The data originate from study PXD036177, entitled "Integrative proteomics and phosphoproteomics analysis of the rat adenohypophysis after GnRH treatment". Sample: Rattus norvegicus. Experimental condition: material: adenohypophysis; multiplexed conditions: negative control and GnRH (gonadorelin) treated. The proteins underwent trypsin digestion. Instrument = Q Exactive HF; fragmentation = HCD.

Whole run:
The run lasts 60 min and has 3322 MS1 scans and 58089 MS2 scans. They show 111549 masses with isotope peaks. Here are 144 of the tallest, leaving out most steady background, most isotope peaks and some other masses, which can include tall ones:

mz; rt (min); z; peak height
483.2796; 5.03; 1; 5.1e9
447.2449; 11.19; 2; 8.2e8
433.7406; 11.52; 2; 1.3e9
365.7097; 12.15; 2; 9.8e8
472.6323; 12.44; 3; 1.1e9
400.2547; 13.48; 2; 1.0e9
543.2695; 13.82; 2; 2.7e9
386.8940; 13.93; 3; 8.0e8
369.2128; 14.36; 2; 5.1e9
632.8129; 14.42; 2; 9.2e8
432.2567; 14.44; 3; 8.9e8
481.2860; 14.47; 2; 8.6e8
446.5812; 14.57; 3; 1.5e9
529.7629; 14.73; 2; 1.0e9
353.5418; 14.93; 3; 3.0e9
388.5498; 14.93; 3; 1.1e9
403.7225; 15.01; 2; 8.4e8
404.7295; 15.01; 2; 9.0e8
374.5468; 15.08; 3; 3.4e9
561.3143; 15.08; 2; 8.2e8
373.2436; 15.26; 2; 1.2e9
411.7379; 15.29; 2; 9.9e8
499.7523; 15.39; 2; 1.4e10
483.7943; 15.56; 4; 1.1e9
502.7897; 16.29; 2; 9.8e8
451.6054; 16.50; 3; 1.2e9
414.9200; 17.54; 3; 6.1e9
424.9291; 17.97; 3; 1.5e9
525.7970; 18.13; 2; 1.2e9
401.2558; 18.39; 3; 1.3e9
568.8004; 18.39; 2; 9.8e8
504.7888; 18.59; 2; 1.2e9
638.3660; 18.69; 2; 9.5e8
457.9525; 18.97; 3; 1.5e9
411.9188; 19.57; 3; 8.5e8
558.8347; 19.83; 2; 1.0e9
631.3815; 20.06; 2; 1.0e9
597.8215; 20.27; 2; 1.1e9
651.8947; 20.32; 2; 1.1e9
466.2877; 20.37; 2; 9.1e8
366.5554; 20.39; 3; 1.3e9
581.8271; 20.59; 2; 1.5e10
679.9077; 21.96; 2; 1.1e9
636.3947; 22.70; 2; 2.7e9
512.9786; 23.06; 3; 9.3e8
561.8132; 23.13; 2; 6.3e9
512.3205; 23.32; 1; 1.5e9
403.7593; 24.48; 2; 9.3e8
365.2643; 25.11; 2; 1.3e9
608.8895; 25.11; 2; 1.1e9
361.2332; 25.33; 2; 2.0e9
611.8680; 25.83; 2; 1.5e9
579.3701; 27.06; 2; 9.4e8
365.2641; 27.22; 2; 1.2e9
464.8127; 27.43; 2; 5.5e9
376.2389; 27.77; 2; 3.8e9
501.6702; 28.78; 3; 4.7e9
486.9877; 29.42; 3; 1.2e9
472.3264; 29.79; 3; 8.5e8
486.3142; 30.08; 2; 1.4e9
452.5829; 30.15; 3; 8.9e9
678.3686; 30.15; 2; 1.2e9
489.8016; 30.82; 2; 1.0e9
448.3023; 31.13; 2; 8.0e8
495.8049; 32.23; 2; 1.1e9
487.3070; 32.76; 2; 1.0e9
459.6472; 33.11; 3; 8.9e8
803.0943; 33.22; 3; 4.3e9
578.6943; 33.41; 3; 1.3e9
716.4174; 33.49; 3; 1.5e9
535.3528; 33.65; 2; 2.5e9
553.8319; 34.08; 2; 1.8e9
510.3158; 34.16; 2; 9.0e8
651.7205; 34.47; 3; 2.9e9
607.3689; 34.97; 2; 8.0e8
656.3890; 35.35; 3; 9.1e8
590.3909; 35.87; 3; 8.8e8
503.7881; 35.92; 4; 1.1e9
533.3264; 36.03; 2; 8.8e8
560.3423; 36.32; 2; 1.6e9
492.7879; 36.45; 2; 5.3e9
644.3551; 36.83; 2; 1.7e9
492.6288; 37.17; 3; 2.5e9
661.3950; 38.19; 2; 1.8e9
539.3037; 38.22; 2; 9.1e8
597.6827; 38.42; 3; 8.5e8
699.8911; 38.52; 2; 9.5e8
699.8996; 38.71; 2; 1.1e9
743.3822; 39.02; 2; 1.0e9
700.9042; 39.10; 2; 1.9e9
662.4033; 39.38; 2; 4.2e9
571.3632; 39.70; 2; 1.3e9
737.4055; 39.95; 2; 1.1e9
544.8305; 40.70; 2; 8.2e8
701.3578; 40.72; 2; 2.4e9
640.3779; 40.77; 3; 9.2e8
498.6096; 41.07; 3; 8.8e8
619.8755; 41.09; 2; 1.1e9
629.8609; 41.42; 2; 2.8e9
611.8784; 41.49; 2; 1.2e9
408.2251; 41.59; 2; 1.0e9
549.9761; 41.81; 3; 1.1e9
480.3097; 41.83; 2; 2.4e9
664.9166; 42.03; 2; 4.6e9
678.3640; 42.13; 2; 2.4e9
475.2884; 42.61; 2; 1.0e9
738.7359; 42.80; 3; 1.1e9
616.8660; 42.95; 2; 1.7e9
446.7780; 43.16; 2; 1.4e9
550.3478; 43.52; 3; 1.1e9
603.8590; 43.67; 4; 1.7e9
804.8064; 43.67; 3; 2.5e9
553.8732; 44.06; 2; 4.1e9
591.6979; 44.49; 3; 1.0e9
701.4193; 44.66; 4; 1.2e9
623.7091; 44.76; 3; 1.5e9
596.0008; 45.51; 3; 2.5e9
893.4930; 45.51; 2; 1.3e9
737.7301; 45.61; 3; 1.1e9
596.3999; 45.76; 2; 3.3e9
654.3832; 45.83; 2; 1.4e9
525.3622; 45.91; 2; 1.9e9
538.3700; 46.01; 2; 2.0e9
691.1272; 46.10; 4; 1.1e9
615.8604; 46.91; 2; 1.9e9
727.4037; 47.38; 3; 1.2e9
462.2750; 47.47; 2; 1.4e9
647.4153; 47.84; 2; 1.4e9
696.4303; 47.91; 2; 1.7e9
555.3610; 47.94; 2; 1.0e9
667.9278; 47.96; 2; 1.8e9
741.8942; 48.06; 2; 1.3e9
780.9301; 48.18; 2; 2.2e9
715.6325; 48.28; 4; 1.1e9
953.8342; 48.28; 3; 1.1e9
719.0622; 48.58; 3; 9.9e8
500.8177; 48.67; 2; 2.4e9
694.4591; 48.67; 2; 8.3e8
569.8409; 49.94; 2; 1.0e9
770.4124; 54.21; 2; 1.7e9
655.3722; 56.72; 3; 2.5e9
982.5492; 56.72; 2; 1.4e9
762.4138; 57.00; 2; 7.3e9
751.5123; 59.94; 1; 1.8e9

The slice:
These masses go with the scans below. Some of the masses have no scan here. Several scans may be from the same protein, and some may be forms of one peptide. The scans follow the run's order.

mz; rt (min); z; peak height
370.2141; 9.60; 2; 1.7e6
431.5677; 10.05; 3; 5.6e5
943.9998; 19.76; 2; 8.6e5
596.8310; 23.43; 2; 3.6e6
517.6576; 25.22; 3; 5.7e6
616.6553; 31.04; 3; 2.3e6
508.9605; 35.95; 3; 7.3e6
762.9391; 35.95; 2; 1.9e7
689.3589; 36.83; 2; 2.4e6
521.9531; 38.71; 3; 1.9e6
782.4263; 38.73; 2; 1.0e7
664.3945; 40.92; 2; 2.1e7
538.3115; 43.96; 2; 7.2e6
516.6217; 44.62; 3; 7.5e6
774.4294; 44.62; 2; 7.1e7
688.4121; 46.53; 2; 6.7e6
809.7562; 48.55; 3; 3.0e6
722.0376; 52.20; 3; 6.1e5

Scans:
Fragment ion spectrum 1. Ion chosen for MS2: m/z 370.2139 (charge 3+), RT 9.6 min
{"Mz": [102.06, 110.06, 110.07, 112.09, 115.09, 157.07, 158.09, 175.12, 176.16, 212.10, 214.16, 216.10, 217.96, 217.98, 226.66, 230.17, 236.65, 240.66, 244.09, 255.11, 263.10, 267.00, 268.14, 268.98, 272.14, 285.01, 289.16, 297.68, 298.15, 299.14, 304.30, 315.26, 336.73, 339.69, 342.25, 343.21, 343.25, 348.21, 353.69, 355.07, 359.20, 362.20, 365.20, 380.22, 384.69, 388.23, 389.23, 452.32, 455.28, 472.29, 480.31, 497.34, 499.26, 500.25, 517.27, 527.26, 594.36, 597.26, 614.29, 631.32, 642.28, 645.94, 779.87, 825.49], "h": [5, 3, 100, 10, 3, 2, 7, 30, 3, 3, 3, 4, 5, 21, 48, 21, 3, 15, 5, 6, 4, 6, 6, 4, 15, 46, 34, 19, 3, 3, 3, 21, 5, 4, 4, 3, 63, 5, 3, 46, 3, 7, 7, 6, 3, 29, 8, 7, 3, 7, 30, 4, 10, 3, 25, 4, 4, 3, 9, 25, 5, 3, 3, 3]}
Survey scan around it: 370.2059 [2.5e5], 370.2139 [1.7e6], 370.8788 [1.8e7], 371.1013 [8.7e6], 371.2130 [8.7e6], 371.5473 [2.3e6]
Likeliest peptide: unidentified

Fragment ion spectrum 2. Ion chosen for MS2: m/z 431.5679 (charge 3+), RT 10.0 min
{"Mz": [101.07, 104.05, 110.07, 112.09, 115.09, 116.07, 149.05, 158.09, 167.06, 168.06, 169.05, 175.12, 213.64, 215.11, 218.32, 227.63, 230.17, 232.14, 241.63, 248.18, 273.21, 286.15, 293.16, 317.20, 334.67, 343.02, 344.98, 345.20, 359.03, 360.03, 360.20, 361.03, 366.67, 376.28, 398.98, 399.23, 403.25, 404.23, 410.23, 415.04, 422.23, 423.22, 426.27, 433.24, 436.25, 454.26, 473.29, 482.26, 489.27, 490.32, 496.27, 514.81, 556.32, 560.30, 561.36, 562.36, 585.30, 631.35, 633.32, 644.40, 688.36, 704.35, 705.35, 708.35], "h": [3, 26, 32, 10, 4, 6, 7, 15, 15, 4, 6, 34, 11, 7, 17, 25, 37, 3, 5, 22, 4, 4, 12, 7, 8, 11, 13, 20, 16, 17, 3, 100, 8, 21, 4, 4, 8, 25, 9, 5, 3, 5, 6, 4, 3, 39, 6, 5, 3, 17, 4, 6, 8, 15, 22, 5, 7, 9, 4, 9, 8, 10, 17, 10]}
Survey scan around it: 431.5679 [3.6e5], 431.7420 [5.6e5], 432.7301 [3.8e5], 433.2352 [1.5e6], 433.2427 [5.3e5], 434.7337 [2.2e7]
Likeliest peptide: [TMT6plex]-SHMM[Oxidation]ANK[TMT6plex]
Confidence: 99%
From: Protein polybromo-1 (rCG_42310, A6KG07)
Peak identities: 376.28 = y1+ +K[TMT6plex], 490.32 = y2+ +N, 561.36 = y3+ +A, 317.20 = b1+ +[TMT6plex]-S, 454.26 = b2+ +H, 227.63 = b2++, 585.30 = b3+ +M, 293.16 = b3++, 366.67 = b4++ +M[Oxidation], 473.29 = y2-NH3+, 436.25 = b2-H2O+, 426.27 = a2+, 410.23 = parent-CH4SO+++, 104.05 = immonium M, 110.07 = immonium H, 230.17 = whole tag

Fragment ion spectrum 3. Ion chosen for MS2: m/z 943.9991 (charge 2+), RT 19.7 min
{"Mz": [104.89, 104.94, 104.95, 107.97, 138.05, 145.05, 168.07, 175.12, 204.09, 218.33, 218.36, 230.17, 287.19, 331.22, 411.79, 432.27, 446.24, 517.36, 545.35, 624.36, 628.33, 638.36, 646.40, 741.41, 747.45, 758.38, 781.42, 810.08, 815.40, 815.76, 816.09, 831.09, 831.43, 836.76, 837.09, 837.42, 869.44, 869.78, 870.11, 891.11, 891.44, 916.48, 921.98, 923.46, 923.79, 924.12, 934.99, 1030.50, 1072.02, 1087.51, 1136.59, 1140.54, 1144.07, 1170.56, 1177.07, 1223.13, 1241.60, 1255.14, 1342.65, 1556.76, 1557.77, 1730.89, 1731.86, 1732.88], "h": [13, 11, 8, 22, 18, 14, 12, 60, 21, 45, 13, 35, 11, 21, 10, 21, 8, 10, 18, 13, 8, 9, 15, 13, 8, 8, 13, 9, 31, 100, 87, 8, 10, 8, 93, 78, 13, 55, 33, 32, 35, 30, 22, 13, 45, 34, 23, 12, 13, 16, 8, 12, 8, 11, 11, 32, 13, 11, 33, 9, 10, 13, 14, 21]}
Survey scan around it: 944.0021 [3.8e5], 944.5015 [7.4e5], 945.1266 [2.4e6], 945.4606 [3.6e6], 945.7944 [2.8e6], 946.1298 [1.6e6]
Likeliest peptide: [TMT6plex]-TTITTTSSSSTTVGSAR
Confidence: 90%
From: Myeloid-associated differentiation marker (Myadm, Q6VBQ5)
Peak identities: 175.12 = y1+ +R, 1140.54 = y12+, 1241.60 = y13+ +T, 1342.65 = y14+ +T, 1556.76 = y16+ +TI, 331.22 = b1+ +[TMT6plex]-T, 432.27 = b2+ +T, 545.35 = b3+ +I, 646.40 = b4+ +T, 747.45 = b5+ +T, 517.36 = a3+, 934.99 = parent-H2O++, 230.17 = whole tag, 1557.77 = y16+ isotope

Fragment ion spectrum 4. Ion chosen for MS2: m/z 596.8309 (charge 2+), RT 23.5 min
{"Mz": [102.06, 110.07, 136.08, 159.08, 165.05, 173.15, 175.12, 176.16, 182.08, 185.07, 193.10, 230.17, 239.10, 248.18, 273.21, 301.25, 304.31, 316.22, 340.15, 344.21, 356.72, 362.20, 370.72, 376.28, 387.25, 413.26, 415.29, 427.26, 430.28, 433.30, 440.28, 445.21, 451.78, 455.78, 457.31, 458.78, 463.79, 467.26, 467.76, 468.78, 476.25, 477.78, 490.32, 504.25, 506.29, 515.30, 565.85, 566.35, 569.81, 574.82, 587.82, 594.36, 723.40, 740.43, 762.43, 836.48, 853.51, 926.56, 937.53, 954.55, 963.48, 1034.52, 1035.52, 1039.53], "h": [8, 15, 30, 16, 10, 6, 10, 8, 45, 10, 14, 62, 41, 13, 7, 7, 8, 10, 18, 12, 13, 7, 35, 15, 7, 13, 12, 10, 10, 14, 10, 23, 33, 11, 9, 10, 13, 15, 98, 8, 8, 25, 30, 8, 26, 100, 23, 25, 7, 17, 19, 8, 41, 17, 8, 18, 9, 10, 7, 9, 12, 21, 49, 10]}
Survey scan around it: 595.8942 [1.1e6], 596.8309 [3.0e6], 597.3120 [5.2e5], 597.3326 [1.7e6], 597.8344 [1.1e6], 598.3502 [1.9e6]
Likeliest peptide: [TMT6plex]-ARPGEITGY
Confidence: 98%
From: Myeloid-associated differentiation marker (Myadm, Q6VBQ5)
Peak identities: 182.08 = y1+ +Y, 239.10 = y2+ +G, 340.15 = y3+ +T, 457.31 = b2+ +[TMT6plex]-AR, 740.43 = b5+ +PGE, 370.72 = b5++, 853.51 = b6+ +I, 427.26 = b6++, 477.78 = b7++ +T, 506.29 = b8++ +G, 440.28 = b2-NH3+, 594.36 = b4-NH3+, 723.40 = b5-NH3+, 362.20 = b5-NH3++, 836.48 = b6-NH3+, 937.53 = b7-NH3+, 468.78 = b7-H2O++, 273.21 = a1+, 587.82 = parent-H2O++, 102.06 = immonium E, 136.08 = immonium Y, 230.17 = whole tag

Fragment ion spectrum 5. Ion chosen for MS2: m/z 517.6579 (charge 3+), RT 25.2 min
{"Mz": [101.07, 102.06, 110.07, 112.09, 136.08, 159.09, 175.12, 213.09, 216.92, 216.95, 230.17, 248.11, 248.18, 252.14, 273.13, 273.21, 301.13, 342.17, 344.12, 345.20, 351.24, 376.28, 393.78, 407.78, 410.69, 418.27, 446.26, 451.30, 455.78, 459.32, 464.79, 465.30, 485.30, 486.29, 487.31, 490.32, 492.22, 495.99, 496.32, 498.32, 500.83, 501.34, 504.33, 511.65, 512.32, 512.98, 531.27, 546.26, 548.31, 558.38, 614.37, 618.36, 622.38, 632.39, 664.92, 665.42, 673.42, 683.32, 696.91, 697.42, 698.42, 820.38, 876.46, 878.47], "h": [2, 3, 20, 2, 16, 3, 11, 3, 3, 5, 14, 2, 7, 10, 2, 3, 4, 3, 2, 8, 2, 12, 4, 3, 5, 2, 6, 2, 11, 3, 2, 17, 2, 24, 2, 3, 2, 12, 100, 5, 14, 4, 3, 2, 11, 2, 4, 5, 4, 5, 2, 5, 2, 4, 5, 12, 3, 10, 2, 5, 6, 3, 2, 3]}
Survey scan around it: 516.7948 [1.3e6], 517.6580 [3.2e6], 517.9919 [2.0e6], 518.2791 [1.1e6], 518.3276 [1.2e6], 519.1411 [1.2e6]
Likeliest peptide: [TMT6plex]-K[TMT6plex]NLDVM[Oxidation]K[TMT6plex]
Confidence: 90%
From: Nucleolar protein 56 (Nop56, F7FCF9)
Peak identities: 376.28 = y1+ +K[TMT6plex], 622.38 = y3+ +VM[Oxidation], 351.24 = b2++ +[TMT6plex]-K[TMT6plex]N, 407.78 = b3++ +L, 465.30 = b4++ +D, 558.38 = y3-CH4SO+, 496.32 = parent-CH4SO+++, 511.65 = parent-H2O+++, 230.17 = whole tag

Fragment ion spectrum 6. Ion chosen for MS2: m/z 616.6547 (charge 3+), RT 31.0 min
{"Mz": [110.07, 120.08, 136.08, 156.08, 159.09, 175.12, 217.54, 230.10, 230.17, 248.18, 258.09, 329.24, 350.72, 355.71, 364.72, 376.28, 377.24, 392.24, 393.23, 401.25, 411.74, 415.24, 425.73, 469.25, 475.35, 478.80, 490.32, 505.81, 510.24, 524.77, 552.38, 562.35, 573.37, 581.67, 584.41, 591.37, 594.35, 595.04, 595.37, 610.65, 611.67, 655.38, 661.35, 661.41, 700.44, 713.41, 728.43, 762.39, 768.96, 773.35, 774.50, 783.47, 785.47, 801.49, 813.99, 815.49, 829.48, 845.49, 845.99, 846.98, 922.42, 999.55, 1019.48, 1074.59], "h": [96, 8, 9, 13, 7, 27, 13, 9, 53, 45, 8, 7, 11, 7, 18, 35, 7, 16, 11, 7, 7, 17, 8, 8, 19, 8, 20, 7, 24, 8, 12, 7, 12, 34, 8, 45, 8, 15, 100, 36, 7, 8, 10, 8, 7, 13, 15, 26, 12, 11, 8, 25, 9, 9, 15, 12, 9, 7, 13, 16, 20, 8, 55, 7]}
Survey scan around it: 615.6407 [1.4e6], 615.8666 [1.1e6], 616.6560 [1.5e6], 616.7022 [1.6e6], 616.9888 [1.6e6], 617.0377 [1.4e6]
Likeliest peptide: [TMT6plex]-FITHTPC[Carbamidomethyl]TAC[Carbamidomethyl]AAIR
Confidence: 99%
From: Stabilin 1 (Stab1, D3ZWH1)
Peak identities: 175.12 = y1+ +R, 661.35 = y6+, 762.39 = y7+ +T, 922.42 = y8+ +C[Carbamidomethyl], 1019.48 = y9+ +P, 510.24 = y9++, 377.24 = b1+ +[TMT6plex]-F, 490.32 = b2+ +I, 591.37 = b3+ +T, 728.43 = b4+ +H, 364.72 = b4++, 829.48 = b5+ +T, 415.24 = b5++, 573.37 = b3-H2O+, 355.71 = b4-H2O++, 700.44 = a4+, 610.65 = parent-H2O+++, 110.07 = immonium H, 120.08 = immonium F, 230.17 = whole tag

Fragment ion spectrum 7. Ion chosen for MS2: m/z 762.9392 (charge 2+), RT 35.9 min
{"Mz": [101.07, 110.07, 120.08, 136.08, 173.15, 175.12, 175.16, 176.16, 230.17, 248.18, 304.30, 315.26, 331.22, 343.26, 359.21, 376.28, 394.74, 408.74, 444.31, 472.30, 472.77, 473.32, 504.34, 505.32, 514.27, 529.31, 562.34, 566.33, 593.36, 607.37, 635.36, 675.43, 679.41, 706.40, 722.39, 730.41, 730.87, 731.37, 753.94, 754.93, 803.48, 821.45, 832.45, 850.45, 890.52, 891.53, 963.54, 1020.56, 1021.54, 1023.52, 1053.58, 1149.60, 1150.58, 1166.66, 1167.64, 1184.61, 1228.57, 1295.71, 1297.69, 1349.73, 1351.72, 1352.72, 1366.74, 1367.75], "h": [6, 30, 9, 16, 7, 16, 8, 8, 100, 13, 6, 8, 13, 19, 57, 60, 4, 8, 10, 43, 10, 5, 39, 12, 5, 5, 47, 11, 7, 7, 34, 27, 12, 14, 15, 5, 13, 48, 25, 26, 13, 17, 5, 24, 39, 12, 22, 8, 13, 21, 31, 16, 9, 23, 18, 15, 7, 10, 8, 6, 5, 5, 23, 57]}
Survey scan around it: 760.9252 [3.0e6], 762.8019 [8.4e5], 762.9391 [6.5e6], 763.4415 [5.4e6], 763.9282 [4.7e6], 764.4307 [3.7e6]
Likeliest peptide: [TMT6plex]-ELYSQLGEK[TMT6plex]
Confidence: 99%
From: Negative elongation factor complex member B (Nelfb, D4ACV0)
Peak identities: 376.28 = y1+ +K[TMT6plex], 505.32 = y2+ +E, 562.34 = y3+ +G, 675.43 = y4+ +L, 803.48 = y5+ +Q, 890.52 = y6+ +S, 1053.58 = y7+ +Y, 1166.66 = y8+ +L, 359.21 = b1+ +[TMT6plex]-E, 472.30 = b2+ +L, 635.36 = b3+ +Y, 722.39 = b4+ +S, 850.45 = b5+ +Q, 963.54 = b6+ +L, 1020.56 = b7+ +G, 1149.60 = b8+ +E, 331.22 = a1+, 444.31 = a2+, 607.37 = a3+, 753.94 = parent-H2O++, 101.07 = immonium Q, 136.08 = immonium Y, 230.17 = whole tag

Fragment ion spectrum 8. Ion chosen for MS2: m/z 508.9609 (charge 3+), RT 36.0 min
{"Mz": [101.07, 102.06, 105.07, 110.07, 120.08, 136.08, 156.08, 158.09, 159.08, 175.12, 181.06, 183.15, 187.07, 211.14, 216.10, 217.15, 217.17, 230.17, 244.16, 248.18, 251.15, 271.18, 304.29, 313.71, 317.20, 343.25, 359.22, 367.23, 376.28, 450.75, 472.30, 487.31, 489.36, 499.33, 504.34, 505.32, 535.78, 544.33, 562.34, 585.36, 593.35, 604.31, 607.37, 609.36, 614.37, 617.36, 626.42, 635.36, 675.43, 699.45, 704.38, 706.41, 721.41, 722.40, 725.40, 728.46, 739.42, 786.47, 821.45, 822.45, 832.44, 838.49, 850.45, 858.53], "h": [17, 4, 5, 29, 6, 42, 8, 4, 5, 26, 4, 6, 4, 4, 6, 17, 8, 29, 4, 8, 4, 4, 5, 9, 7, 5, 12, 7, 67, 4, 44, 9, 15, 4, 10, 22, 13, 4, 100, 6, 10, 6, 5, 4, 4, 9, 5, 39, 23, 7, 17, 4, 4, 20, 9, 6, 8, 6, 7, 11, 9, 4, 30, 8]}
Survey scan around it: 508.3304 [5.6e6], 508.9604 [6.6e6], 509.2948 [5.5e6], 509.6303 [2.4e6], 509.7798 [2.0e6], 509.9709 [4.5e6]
The same neutral mass as scan 7, at another charge and at about the same time. Shared peaks include scan 7's b2+, b3+, b4+, b5+, y1+, y2+, y3+ and y4+.
Likeliest peptide: [TMT6plex]-ELYSQLGEK[TMT6plex]
Confidence: 99%
From: Negative elongation factor complex member B (Nelfb, D4ACV0)
Peak identities: 376.28 = y1+ +K[TMT6plex], 505.32 = y2+ +E, 562.34 = y3+ +G, 675.43 = y4+ +L, 359.22 = b1+ +[TMT6plex]-E, 472.30 = b2+ +L, 635.36 = b3+ +Y, 722.40 = b4+ +S, 850.45 = b5+ +Q, 487.31 = y2-H2O+, 244.16 = y2-H2O++, 544.33 = y3-H2O+, 704.38 = b4-H2O+, 832.44 = b5-H2O+, 607.37 = a3+, 159.08 = GE-CO internal, 187.07 = GE internal, 216.10 = SQ internal, 101.07 = immonium Q, 102.06 = immonium E, 136.08 = immonium Y, 230.17 = whole tag

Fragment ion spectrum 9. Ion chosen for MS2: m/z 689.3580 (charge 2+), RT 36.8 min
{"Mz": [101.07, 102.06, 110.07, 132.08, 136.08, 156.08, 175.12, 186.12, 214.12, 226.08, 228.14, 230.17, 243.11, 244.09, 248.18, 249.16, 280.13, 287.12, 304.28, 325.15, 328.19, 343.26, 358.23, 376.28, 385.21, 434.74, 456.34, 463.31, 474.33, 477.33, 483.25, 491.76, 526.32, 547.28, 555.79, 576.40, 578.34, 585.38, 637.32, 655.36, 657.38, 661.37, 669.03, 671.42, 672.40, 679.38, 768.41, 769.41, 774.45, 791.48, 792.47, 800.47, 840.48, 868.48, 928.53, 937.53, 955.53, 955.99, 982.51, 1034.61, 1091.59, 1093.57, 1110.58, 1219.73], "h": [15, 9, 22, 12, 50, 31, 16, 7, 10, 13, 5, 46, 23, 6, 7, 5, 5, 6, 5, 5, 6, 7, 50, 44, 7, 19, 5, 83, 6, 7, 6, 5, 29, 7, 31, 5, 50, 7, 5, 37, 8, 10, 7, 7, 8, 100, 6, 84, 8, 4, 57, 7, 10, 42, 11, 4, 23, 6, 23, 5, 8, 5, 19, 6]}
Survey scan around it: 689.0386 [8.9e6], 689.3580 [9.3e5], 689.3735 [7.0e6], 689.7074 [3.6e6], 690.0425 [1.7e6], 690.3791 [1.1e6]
Likeliest peptide: [TMT6plex]-IINTEQYMH
Confidence: 85%
From: Protein polybromo-1 (rCG_42310, A6KG07)
Peak identities: 156.08 = y1+ +H, 287.12 = y2+ +M, 343.26 = b1+ +[TMT6plex]-I, 456.34 = b2+ +I, 800.47 = b5+ +NTE, 928.53 = b6+ +Q, 1091.59 = b7+ +Y, 101.07 = immonium Q, 102.06 = immonium E, 110.07 = immonium H, 136.08 = immonium Y, 230.17 = whole tag

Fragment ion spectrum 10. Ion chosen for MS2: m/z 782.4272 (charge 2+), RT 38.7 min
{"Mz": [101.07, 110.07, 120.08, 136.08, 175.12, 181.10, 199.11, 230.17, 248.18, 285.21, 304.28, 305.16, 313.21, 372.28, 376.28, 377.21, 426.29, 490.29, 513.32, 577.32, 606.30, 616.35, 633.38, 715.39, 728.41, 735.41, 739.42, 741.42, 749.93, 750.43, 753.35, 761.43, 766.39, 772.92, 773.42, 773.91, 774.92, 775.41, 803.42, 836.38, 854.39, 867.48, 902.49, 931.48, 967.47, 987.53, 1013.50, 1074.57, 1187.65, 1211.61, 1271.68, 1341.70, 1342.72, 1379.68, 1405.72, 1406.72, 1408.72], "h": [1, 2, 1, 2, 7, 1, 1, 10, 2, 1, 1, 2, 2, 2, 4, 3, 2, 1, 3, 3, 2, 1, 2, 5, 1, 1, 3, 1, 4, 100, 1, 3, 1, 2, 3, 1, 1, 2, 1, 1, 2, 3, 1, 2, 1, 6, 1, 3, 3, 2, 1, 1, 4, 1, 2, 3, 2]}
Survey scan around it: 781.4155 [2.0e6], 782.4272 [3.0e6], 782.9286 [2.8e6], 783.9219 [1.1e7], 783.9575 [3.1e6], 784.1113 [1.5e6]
Likeliest peptide: [TMT6plex]-M[Oxidation]LSPEQPTIFR
Confidence: 99%
From: von Willebrand factor A domain-containing protein 5A (Vwa5a, Q75WE7)
Peak identities: 175.12 = y1+ +R, 633.38 = y5+, 761.43 = y6+ +Q, 987.53 = y8+ +PE, 1074.57 = y9+ +S, 1187.65 = y10+ +L, 377.21 = b1+ +[TMT6plex]-M[Oxidation], 490.29 = b2+ +L, 577.32 = b3+ +S, 803.42 = b5+ +PE, 931.48 = b6+ +Q, 305.16 = y2-NH3+, 616.35 = y5-NH3+, 426.29 = b2-CH4SO+, 513.32 = b3-CH4SO+, 739.42 = b5-CH4SO+, 867.48 = b6-CH4SO+, 750.43 = parent-CH4SO++, 773.42 = parent-H2O++, 773.91 = parent-NH3++, 101.07 = immonium Q, 120.08 = immonium F, 230.17 = whole tag

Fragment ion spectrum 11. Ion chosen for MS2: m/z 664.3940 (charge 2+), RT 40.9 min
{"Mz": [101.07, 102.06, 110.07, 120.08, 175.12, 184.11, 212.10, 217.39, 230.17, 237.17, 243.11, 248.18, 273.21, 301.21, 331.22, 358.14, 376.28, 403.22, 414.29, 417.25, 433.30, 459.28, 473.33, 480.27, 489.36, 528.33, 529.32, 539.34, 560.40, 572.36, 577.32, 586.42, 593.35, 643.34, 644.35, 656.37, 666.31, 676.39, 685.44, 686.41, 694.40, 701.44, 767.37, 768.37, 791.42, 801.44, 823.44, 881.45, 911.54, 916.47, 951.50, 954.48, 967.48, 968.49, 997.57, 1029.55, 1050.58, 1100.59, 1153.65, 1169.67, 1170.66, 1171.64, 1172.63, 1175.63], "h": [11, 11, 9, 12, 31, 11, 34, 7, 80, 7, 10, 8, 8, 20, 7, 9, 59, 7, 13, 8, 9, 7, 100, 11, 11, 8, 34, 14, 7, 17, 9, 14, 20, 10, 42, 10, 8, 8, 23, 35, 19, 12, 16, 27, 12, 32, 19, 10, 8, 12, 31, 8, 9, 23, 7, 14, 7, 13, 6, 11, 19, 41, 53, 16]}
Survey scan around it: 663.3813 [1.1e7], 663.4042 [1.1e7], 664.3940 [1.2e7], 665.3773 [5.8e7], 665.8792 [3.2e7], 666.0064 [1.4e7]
Likeliest peptide: [TMT6plex]-TGAIIPELER
Confidence: 90%
From: Protein polybromo-1 (rCG_42310, A6KG07)
Peak identities: 175.12 = y1+ +R, 417.25 = y3+ +LE, 643.34 = y5+ +PE, 997.57 = y9+, 331.22 = b1+ +[TMT6plex]-T, 459.28 = b3+ +GA, 572.36 = b4+ +I, 685.44 = b5+ +I, 911.54 = b7+ +PE, 102.06 = immonium E, 230.17 = whole tag
Probably co-isolated: [TMT6plex]-SYLTEQVNQDLPK[TMT6plex], 3+, precursor 665.04. Ions: 376.28 = y1+, 473.33 = y2+, 480.27 = b2+, 593.35 = b3+, 694.40 = b4+, 701.44 = y4+, 823.44 = b5+, 951.50 = b6+

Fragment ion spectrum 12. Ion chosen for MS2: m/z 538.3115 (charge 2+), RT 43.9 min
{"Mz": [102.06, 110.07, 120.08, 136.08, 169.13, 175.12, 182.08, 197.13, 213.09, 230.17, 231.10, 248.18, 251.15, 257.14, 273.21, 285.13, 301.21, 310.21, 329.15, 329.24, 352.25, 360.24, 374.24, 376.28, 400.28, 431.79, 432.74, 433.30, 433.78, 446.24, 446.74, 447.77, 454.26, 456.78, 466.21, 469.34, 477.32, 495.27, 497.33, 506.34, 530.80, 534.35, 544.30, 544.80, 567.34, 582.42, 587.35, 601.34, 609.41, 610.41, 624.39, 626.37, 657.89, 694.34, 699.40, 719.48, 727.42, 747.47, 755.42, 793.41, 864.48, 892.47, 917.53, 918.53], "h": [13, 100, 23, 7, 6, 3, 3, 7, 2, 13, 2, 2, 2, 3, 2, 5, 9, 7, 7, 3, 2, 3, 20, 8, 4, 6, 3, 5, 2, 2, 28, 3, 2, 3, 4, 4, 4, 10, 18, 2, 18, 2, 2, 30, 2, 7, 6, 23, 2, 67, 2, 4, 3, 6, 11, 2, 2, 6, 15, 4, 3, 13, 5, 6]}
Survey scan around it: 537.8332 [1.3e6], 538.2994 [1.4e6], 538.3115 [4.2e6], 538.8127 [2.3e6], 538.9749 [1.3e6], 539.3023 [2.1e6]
Likeliest peptide: none found

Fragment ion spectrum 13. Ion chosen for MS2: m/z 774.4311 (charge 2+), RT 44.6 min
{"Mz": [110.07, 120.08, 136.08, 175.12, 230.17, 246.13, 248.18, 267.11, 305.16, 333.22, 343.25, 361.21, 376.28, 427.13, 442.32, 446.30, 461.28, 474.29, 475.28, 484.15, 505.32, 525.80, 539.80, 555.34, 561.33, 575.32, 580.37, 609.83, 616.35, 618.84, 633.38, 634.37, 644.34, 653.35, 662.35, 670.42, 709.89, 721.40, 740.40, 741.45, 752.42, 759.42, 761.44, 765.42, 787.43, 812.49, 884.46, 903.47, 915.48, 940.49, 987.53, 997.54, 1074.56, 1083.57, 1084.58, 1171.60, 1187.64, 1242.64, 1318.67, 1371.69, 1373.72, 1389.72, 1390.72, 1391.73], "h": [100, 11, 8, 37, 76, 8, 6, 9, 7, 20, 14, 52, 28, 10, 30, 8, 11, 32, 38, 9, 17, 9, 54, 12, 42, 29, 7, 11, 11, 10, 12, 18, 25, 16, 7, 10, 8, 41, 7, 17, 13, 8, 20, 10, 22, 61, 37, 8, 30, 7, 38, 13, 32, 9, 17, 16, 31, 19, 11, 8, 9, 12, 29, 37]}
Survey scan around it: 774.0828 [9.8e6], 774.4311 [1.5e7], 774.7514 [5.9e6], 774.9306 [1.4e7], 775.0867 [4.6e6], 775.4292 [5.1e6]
Relative to scan 10, this peptide measures about 15.99 Da lighter. Recurring here: scan 10's y1+, y5+, y6+, y8+, y9+ and y10+. Shifted by that mass: scan 10's b1+ to 361.21, b2+ to 474.29, b3+ to 561.33, b5+ to 787.43, b6+ to 915.48.
Likeliest peptide: [TMT6plex]-MLSPEQPTIFR
Confidence: 99%
From: von Willebrand factor A domain-containing protein 5A (Vwa5a, Q75WE7)
Peak identities: 175.12 = y1+ +R, 633.38 = y5+, 761.44 = y6+ +Q, 987.53 = y8+ +PE, 1074.56 = y9+ +S, 1187.64 = y10+ +L, 361.21 = b1+ +[TMT6plex]-M, 474.29 = b2+ +L, 561.33 = b3+ +S, 787.43 = b5+ +PE, 915.48 = b6+ +Q, 305.16 = y2-NH3+, 616.35 = y5-NH3+, 333.22 = a1+, 446.30 = a2+, 759.42 = a5+, 765.42 = parent-H2O++, 120.08 = immonium F, 230.17 = whole tag

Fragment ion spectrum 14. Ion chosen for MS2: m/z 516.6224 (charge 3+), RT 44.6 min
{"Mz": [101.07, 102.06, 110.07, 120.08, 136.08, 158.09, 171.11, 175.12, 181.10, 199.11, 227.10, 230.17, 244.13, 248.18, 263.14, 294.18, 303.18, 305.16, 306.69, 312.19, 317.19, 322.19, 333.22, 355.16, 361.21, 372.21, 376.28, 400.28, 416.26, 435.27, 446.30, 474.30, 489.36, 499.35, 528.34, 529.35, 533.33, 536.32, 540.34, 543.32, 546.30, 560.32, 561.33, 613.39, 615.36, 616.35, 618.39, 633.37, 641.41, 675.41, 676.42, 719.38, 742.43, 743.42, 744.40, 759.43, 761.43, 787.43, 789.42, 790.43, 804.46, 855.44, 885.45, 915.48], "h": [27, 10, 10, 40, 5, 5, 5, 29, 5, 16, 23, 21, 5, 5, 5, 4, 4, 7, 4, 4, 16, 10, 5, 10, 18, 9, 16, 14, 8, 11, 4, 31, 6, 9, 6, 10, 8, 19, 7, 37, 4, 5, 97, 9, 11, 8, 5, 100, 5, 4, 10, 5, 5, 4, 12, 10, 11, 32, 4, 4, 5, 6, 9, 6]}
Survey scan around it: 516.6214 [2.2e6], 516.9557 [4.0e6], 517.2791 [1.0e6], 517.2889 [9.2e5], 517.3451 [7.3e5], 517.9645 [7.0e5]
Same neutral mass as scan 13, in a different charge state and at about the same time. Recurring here: scan 13's b1+, b2+, b3+, b5+, b6+, y1+, y5+ and y6+.
Likeliest peptide: [TMT6plex]-MLSPEQPTIFR
Confidence: 99%
From: von Willebrand factor A domain-containing protein 5A (Vwa5a, Q75WE7)
Peak identities: 175.12 = y1+ +R, 322.19 = y2+ +F, 435.27 = y3+ +I, 536.32 = y4+ +T, 633.37 = y5+ +P, 317.19 = y5++, 761.43 = y6+ +Q, 361.21 = b1+ +[TMT6plex]-M, 474.30 = b2+ +L, 561.33 = b3+ +S, 787.43 = b5+ +PE, 915.48 = b6+ +Q, 158.09 = y1-NH3+, 305.16 = y2-NH3+, 615.36 = y5-H2O+, 616.35 = y5-NH3+, 743.42 = y6-H2O+, 744.40 = y6-NH3+, 372.21 = y6-H2O++, 543.32 = b3-H2O+, 333.22 = a1+, 446.30 = a2+, 533.33 = a3+, 759.43 = a5+, 171.11 = PT-CO internal, 181.10 = PT-H2O internal, 199.11 = PT internal, 227.10 = PE internal, 294.18 = PTI-H2O internal, 312.19 = PTI internal, 355.16 = PEQ internal, 101.07 = immonium Q, 102.06 = immonium E, 120.08 = immonium F, 230.17 = whole tag

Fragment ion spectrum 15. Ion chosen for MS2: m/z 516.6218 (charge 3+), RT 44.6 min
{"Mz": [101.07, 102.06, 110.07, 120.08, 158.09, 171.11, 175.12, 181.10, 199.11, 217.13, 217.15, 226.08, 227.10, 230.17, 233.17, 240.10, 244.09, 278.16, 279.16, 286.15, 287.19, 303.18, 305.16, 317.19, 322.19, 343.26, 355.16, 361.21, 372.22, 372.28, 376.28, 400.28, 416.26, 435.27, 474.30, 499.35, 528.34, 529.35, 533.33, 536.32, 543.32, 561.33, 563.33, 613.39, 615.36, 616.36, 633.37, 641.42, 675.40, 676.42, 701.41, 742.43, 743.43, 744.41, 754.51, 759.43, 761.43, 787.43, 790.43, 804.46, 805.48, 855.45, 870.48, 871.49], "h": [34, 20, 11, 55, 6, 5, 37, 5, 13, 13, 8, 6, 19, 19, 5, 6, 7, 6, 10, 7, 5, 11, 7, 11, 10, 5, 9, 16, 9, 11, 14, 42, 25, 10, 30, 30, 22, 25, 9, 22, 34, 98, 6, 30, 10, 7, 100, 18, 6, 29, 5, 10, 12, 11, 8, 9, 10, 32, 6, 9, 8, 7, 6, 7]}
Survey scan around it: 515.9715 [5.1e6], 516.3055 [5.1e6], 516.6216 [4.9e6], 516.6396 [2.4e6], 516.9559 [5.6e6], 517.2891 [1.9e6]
Same precursor as scan 14 and at about the same time. Shared peaks include scan 14's b5+, y1+, y2+, y3+, y4+, y5+, y5++ and y6+.
Likeliest peptide: [TMT6plex]-MLSPEQPTIFR
Confidence: 99%
From: von Willebrand factor A domain-containing protein 5A (Vwa5a, Q75WE7)
Peak identities: 175.12 = y1+ +R, 322.19 = y2+ +F, 435.27 = y3+ +I, 536.32 = y4+ +T, 633.37 = y5+ +P, 317.19 = y5++, 761.43 = y6+ +Q, 361.21 = b1+ +[TMT6plex]-M, 474.30 = b2+ +L, 561.33 = b3+ +S, 787.43 = b5+ +PE, 158.09 = y1-NH3+, 305.16 = y2-NH3+, 615.36 = y5-H2O+, 744.41 = y6-NH3+, 543.32 = b3-H2O+, 533.33 = a3+, 759.43 = a5+, 171.11 = PT-CO internal, 181.10 = PT-H2O internal, 199.11 = PT internal, 227.10 = PE internal, 355.16 = PEQ internal, 101.07 = immonium Q, 102.06 = immonium E, 120.08 = immonium F, 230.17 = whole tag

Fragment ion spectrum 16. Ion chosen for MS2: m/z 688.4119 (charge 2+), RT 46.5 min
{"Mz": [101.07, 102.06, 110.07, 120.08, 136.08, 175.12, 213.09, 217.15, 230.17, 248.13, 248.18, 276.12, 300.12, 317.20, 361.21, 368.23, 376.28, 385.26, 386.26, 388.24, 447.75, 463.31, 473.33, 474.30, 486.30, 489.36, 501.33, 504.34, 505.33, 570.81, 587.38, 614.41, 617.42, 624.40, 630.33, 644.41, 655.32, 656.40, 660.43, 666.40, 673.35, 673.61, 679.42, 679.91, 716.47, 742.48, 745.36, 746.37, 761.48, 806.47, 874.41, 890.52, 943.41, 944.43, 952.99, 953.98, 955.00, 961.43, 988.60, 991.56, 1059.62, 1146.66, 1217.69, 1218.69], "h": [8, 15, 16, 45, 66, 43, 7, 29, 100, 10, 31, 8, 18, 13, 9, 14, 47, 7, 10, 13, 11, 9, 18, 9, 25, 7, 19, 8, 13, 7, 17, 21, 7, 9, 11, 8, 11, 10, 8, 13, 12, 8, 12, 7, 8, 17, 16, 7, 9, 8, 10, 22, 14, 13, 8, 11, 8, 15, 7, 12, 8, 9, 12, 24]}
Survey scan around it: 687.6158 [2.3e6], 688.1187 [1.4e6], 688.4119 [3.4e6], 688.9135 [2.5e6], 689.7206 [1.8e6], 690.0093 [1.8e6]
Likeliest peptide: [TMT6plex]-SALLEEQK[TMT6plex]
Confidence: 90%
From: Fas binding factor 1 (Fbf1, A0A8I6AVT6)
Peak identities: 376.28 = y1+ +K[TMT6plex], 504.34 = y2+ +Q, 988.60 = y6+, 1059.62 = y7+ +A, 317.20 = b1+ +[TMT6plex]-S, 388.24 = b2+ +A, 501.33 = b3+ +L, 614.41 = b4+ +L, 473.33 = a3+, 679.42 = parent-H2O++, 679.91 = parent-NH3++, 101.07 = immonium Q, 102.06 = immonium E, 230.17 = whole tag

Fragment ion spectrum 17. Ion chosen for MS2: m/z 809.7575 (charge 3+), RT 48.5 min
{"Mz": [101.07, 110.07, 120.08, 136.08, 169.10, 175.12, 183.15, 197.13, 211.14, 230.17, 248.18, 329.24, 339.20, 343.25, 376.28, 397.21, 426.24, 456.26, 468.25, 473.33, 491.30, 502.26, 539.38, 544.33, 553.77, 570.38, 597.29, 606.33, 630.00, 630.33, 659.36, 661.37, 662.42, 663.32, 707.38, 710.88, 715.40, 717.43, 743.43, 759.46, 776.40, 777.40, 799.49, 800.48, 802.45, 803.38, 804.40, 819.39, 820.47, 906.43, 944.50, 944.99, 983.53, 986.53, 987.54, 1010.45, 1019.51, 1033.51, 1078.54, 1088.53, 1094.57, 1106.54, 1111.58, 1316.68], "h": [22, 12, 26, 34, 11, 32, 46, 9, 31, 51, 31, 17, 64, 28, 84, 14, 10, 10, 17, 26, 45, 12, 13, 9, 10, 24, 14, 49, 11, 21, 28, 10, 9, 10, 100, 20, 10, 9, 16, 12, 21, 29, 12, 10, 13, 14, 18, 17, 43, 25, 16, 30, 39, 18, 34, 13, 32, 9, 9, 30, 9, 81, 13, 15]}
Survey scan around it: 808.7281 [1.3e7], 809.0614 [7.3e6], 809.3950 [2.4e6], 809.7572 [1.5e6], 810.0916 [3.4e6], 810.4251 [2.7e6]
Likeliest peptide: [TMT6plex]-VQSN[Deamidated]C[Carbamidomethyl]SLSPIQYLTDDK[TMT6plex]
Confidence: 98%
From: von Willebrand factor A domain-containing protein 5A (Vwa5a, Q75WE7)
Peak identities: 376.28 = y1+ +K[TMT6plex], 491.30 = y2+ +D, 606.33 = y3+ +D, 707.38 = y4+ +T, 820.47 = y5+ +L, 983.53 = y6+ +Y, 1111.58 = y7+ +Q, 661.37 = y9++ +PI, 329.24 = b1+ +[TMT6plex]-V, 544.33 = b3+ +QS, 659.36 = b4+ +N[Deamidated], 819.39 = b5+ +C[Carbamidomethyl], 906.43 = b6+ +S, 1019.51 = b7+ +L, 1106.54 = b8+ +S, 1316.68 = b10+ +PI, 802.45 = y5-H2O+, 1094.57 = y7-NH3+, 1088.53 = b8-H2O+, 1078.54 = a8+, 183.15 = PI-CO internal, 211.14 = PI internal, 339.20 = PIQ internal, 502.26 = PIQY internal, 101.07 = immonium Q, 136.08 = immonium Y, 230.17 = whole tag

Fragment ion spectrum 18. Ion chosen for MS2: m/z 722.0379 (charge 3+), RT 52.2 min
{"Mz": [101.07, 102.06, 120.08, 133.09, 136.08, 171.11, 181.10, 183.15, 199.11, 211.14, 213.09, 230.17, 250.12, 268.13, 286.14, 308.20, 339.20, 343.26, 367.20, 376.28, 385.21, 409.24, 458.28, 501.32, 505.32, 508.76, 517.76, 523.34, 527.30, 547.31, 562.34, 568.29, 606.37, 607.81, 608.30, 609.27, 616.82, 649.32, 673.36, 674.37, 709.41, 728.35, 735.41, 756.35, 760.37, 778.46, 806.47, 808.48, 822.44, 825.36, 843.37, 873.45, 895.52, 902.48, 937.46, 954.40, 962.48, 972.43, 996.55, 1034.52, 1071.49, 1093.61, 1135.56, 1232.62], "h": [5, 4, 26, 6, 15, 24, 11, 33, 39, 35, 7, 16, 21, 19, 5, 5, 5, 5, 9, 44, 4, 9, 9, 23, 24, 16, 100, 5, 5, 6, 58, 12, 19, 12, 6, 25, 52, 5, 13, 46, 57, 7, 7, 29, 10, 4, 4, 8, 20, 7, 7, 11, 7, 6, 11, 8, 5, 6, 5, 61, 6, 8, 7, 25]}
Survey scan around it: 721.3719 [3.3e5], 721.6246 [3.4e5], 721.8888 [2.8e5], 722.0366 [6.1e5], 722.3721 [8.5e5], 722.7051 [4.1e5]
Likeliest peptide: [TMT6plex]-IDC[Trioxidation]FSEVPTSVFGEK[TMT6plex]
Confidence: 90%
From: Nucleolar protein 56 (Nop56, F7FCF9)
Peak identities: 376.28 = y1+ +K[TMT6plex], 505.32 = y2+ +E, 562.34 = y3+ +G, 709.41 = y4+ +F, 808.48 = y5+ +V, 895.52 = y6+ +S, 996.55 = y7+ +T, 1093.61 = y8+ +P, 547.31 = y8++, 343.26 = b1+ +[TMT6plex]-I, 458.28 = b2+ +D, 609.27 = b3+ +C[Trioxidation], 756.35 = b4+ +F, 843.37 = b5+ +S, 972.43 = b6+ +E, 1071.49 = b7+ +V, 825.36 = b5-H2O+, 954.40 = b6-H2O+, 728.35 = a4+, 268.13 = PTS-H2O internal, 286.14 = PTS internal, 385.21 = VPTS internal, 102.06 = immonium E, 120.08 = immonium F, 230.17 = whole tag

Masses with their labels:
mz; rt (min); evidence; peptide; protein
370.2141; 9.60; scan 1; unlabelled; -
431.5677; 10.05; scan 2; [TMT6plex]-SHMM[Oxidation]ANK[TMT6plex]; Protein polybromo-1 (A6KG07)
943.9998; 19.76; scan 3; [TMT6plex]-TTITTTSSSSTTVGSAR; Myadm
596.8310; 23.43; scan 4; [TMT6plex]-ARPGEITGY; Myadm
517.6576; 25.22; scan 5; [TMT6plex]-K[TMT6plex]NLDVM[Oxidation]K[TMT6plex]; Nop56
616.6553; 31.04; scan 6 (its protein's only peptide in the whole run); [TMT6plex]-FITHTPC[Carbamidomethyl]TAC[Carbamidomethyl]AAIR; Stab1 (rests on one peptide)
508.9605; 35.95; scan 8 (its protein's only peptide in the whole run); [TMT6plex]-ELYSQLGEK[TMT6plex]; Nelfb (rests on one peptide)
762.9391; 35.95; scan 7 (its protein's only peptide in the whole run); [TMT6plex]-ELYSQLGEK[TMT6plex]; Nelfb (rests on one peptide)
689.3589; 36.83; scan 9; [TMT6plex]-IINTEQYMH; Protein polybromo-1 (A6KG07)
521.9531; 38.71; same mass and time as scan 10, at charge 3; [TMT6plex]-M[Oxidation]LSPEQPTIFR; Vwa5a
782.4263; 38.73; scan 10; [TMT6plex]-M[Oxidation]LSPEQPTIFR; Vwa5a
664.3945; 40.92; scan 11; [TMT6plex]-TGAIIPELER; Protein polybromo-1 (A6KG07)
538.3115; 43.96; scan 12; unlabelled; -
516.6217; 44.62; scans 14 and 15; [TMT6plex]-MLSPEQPTIFR; Vwa5a
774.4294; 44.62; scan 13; [TMT6plex]-MLSPEQPTIFR; Vwa5a
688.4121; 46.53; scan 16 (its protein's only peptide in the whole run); [TMT6plex]-SALLEEQK[TMT6plex]; Fbf1 (rests on one peptide)
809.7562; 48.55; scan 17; [TMT6plex]-VQSN[Deamidated]C[Carbamidomethyl]SLSPIQYLTDDK[TMT6plex]; Vwa5a
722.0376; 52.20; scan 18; [TMT6plex]-IDC[Trioxidation]FSEVPTSVFGEK[TMT6plex]; Nop56

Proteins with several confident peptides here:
- Scans 2, 9 and 11: 3 peptides of Protein polybromo-1 (rCG_42310, A6KG07). These scans cover residues 646-652, 1749-1758 and 1762-1770 of its 1894 residues.
- Scans 3 and 4: 2 peptides of Myeloid-associated differentiation marker (Myadm, Q6VBQ5). These scans cover residues 8-24 and 154-162 of its 318 residues.
- Scans 5 and 18: 2 peptides of Nucleolar protein 56 (Nop56, F7FCF9). These scans cover residues 382-396 and 416-422 of its 588 residues.
- Scans 10, 13, 14, 15 and 17: 2 peptides of von Willebrand factor A domain-containing protein 5A (Vwa5a, Q75WE7). These scans cover residues 195-211 and 483-493 of its 822 residues.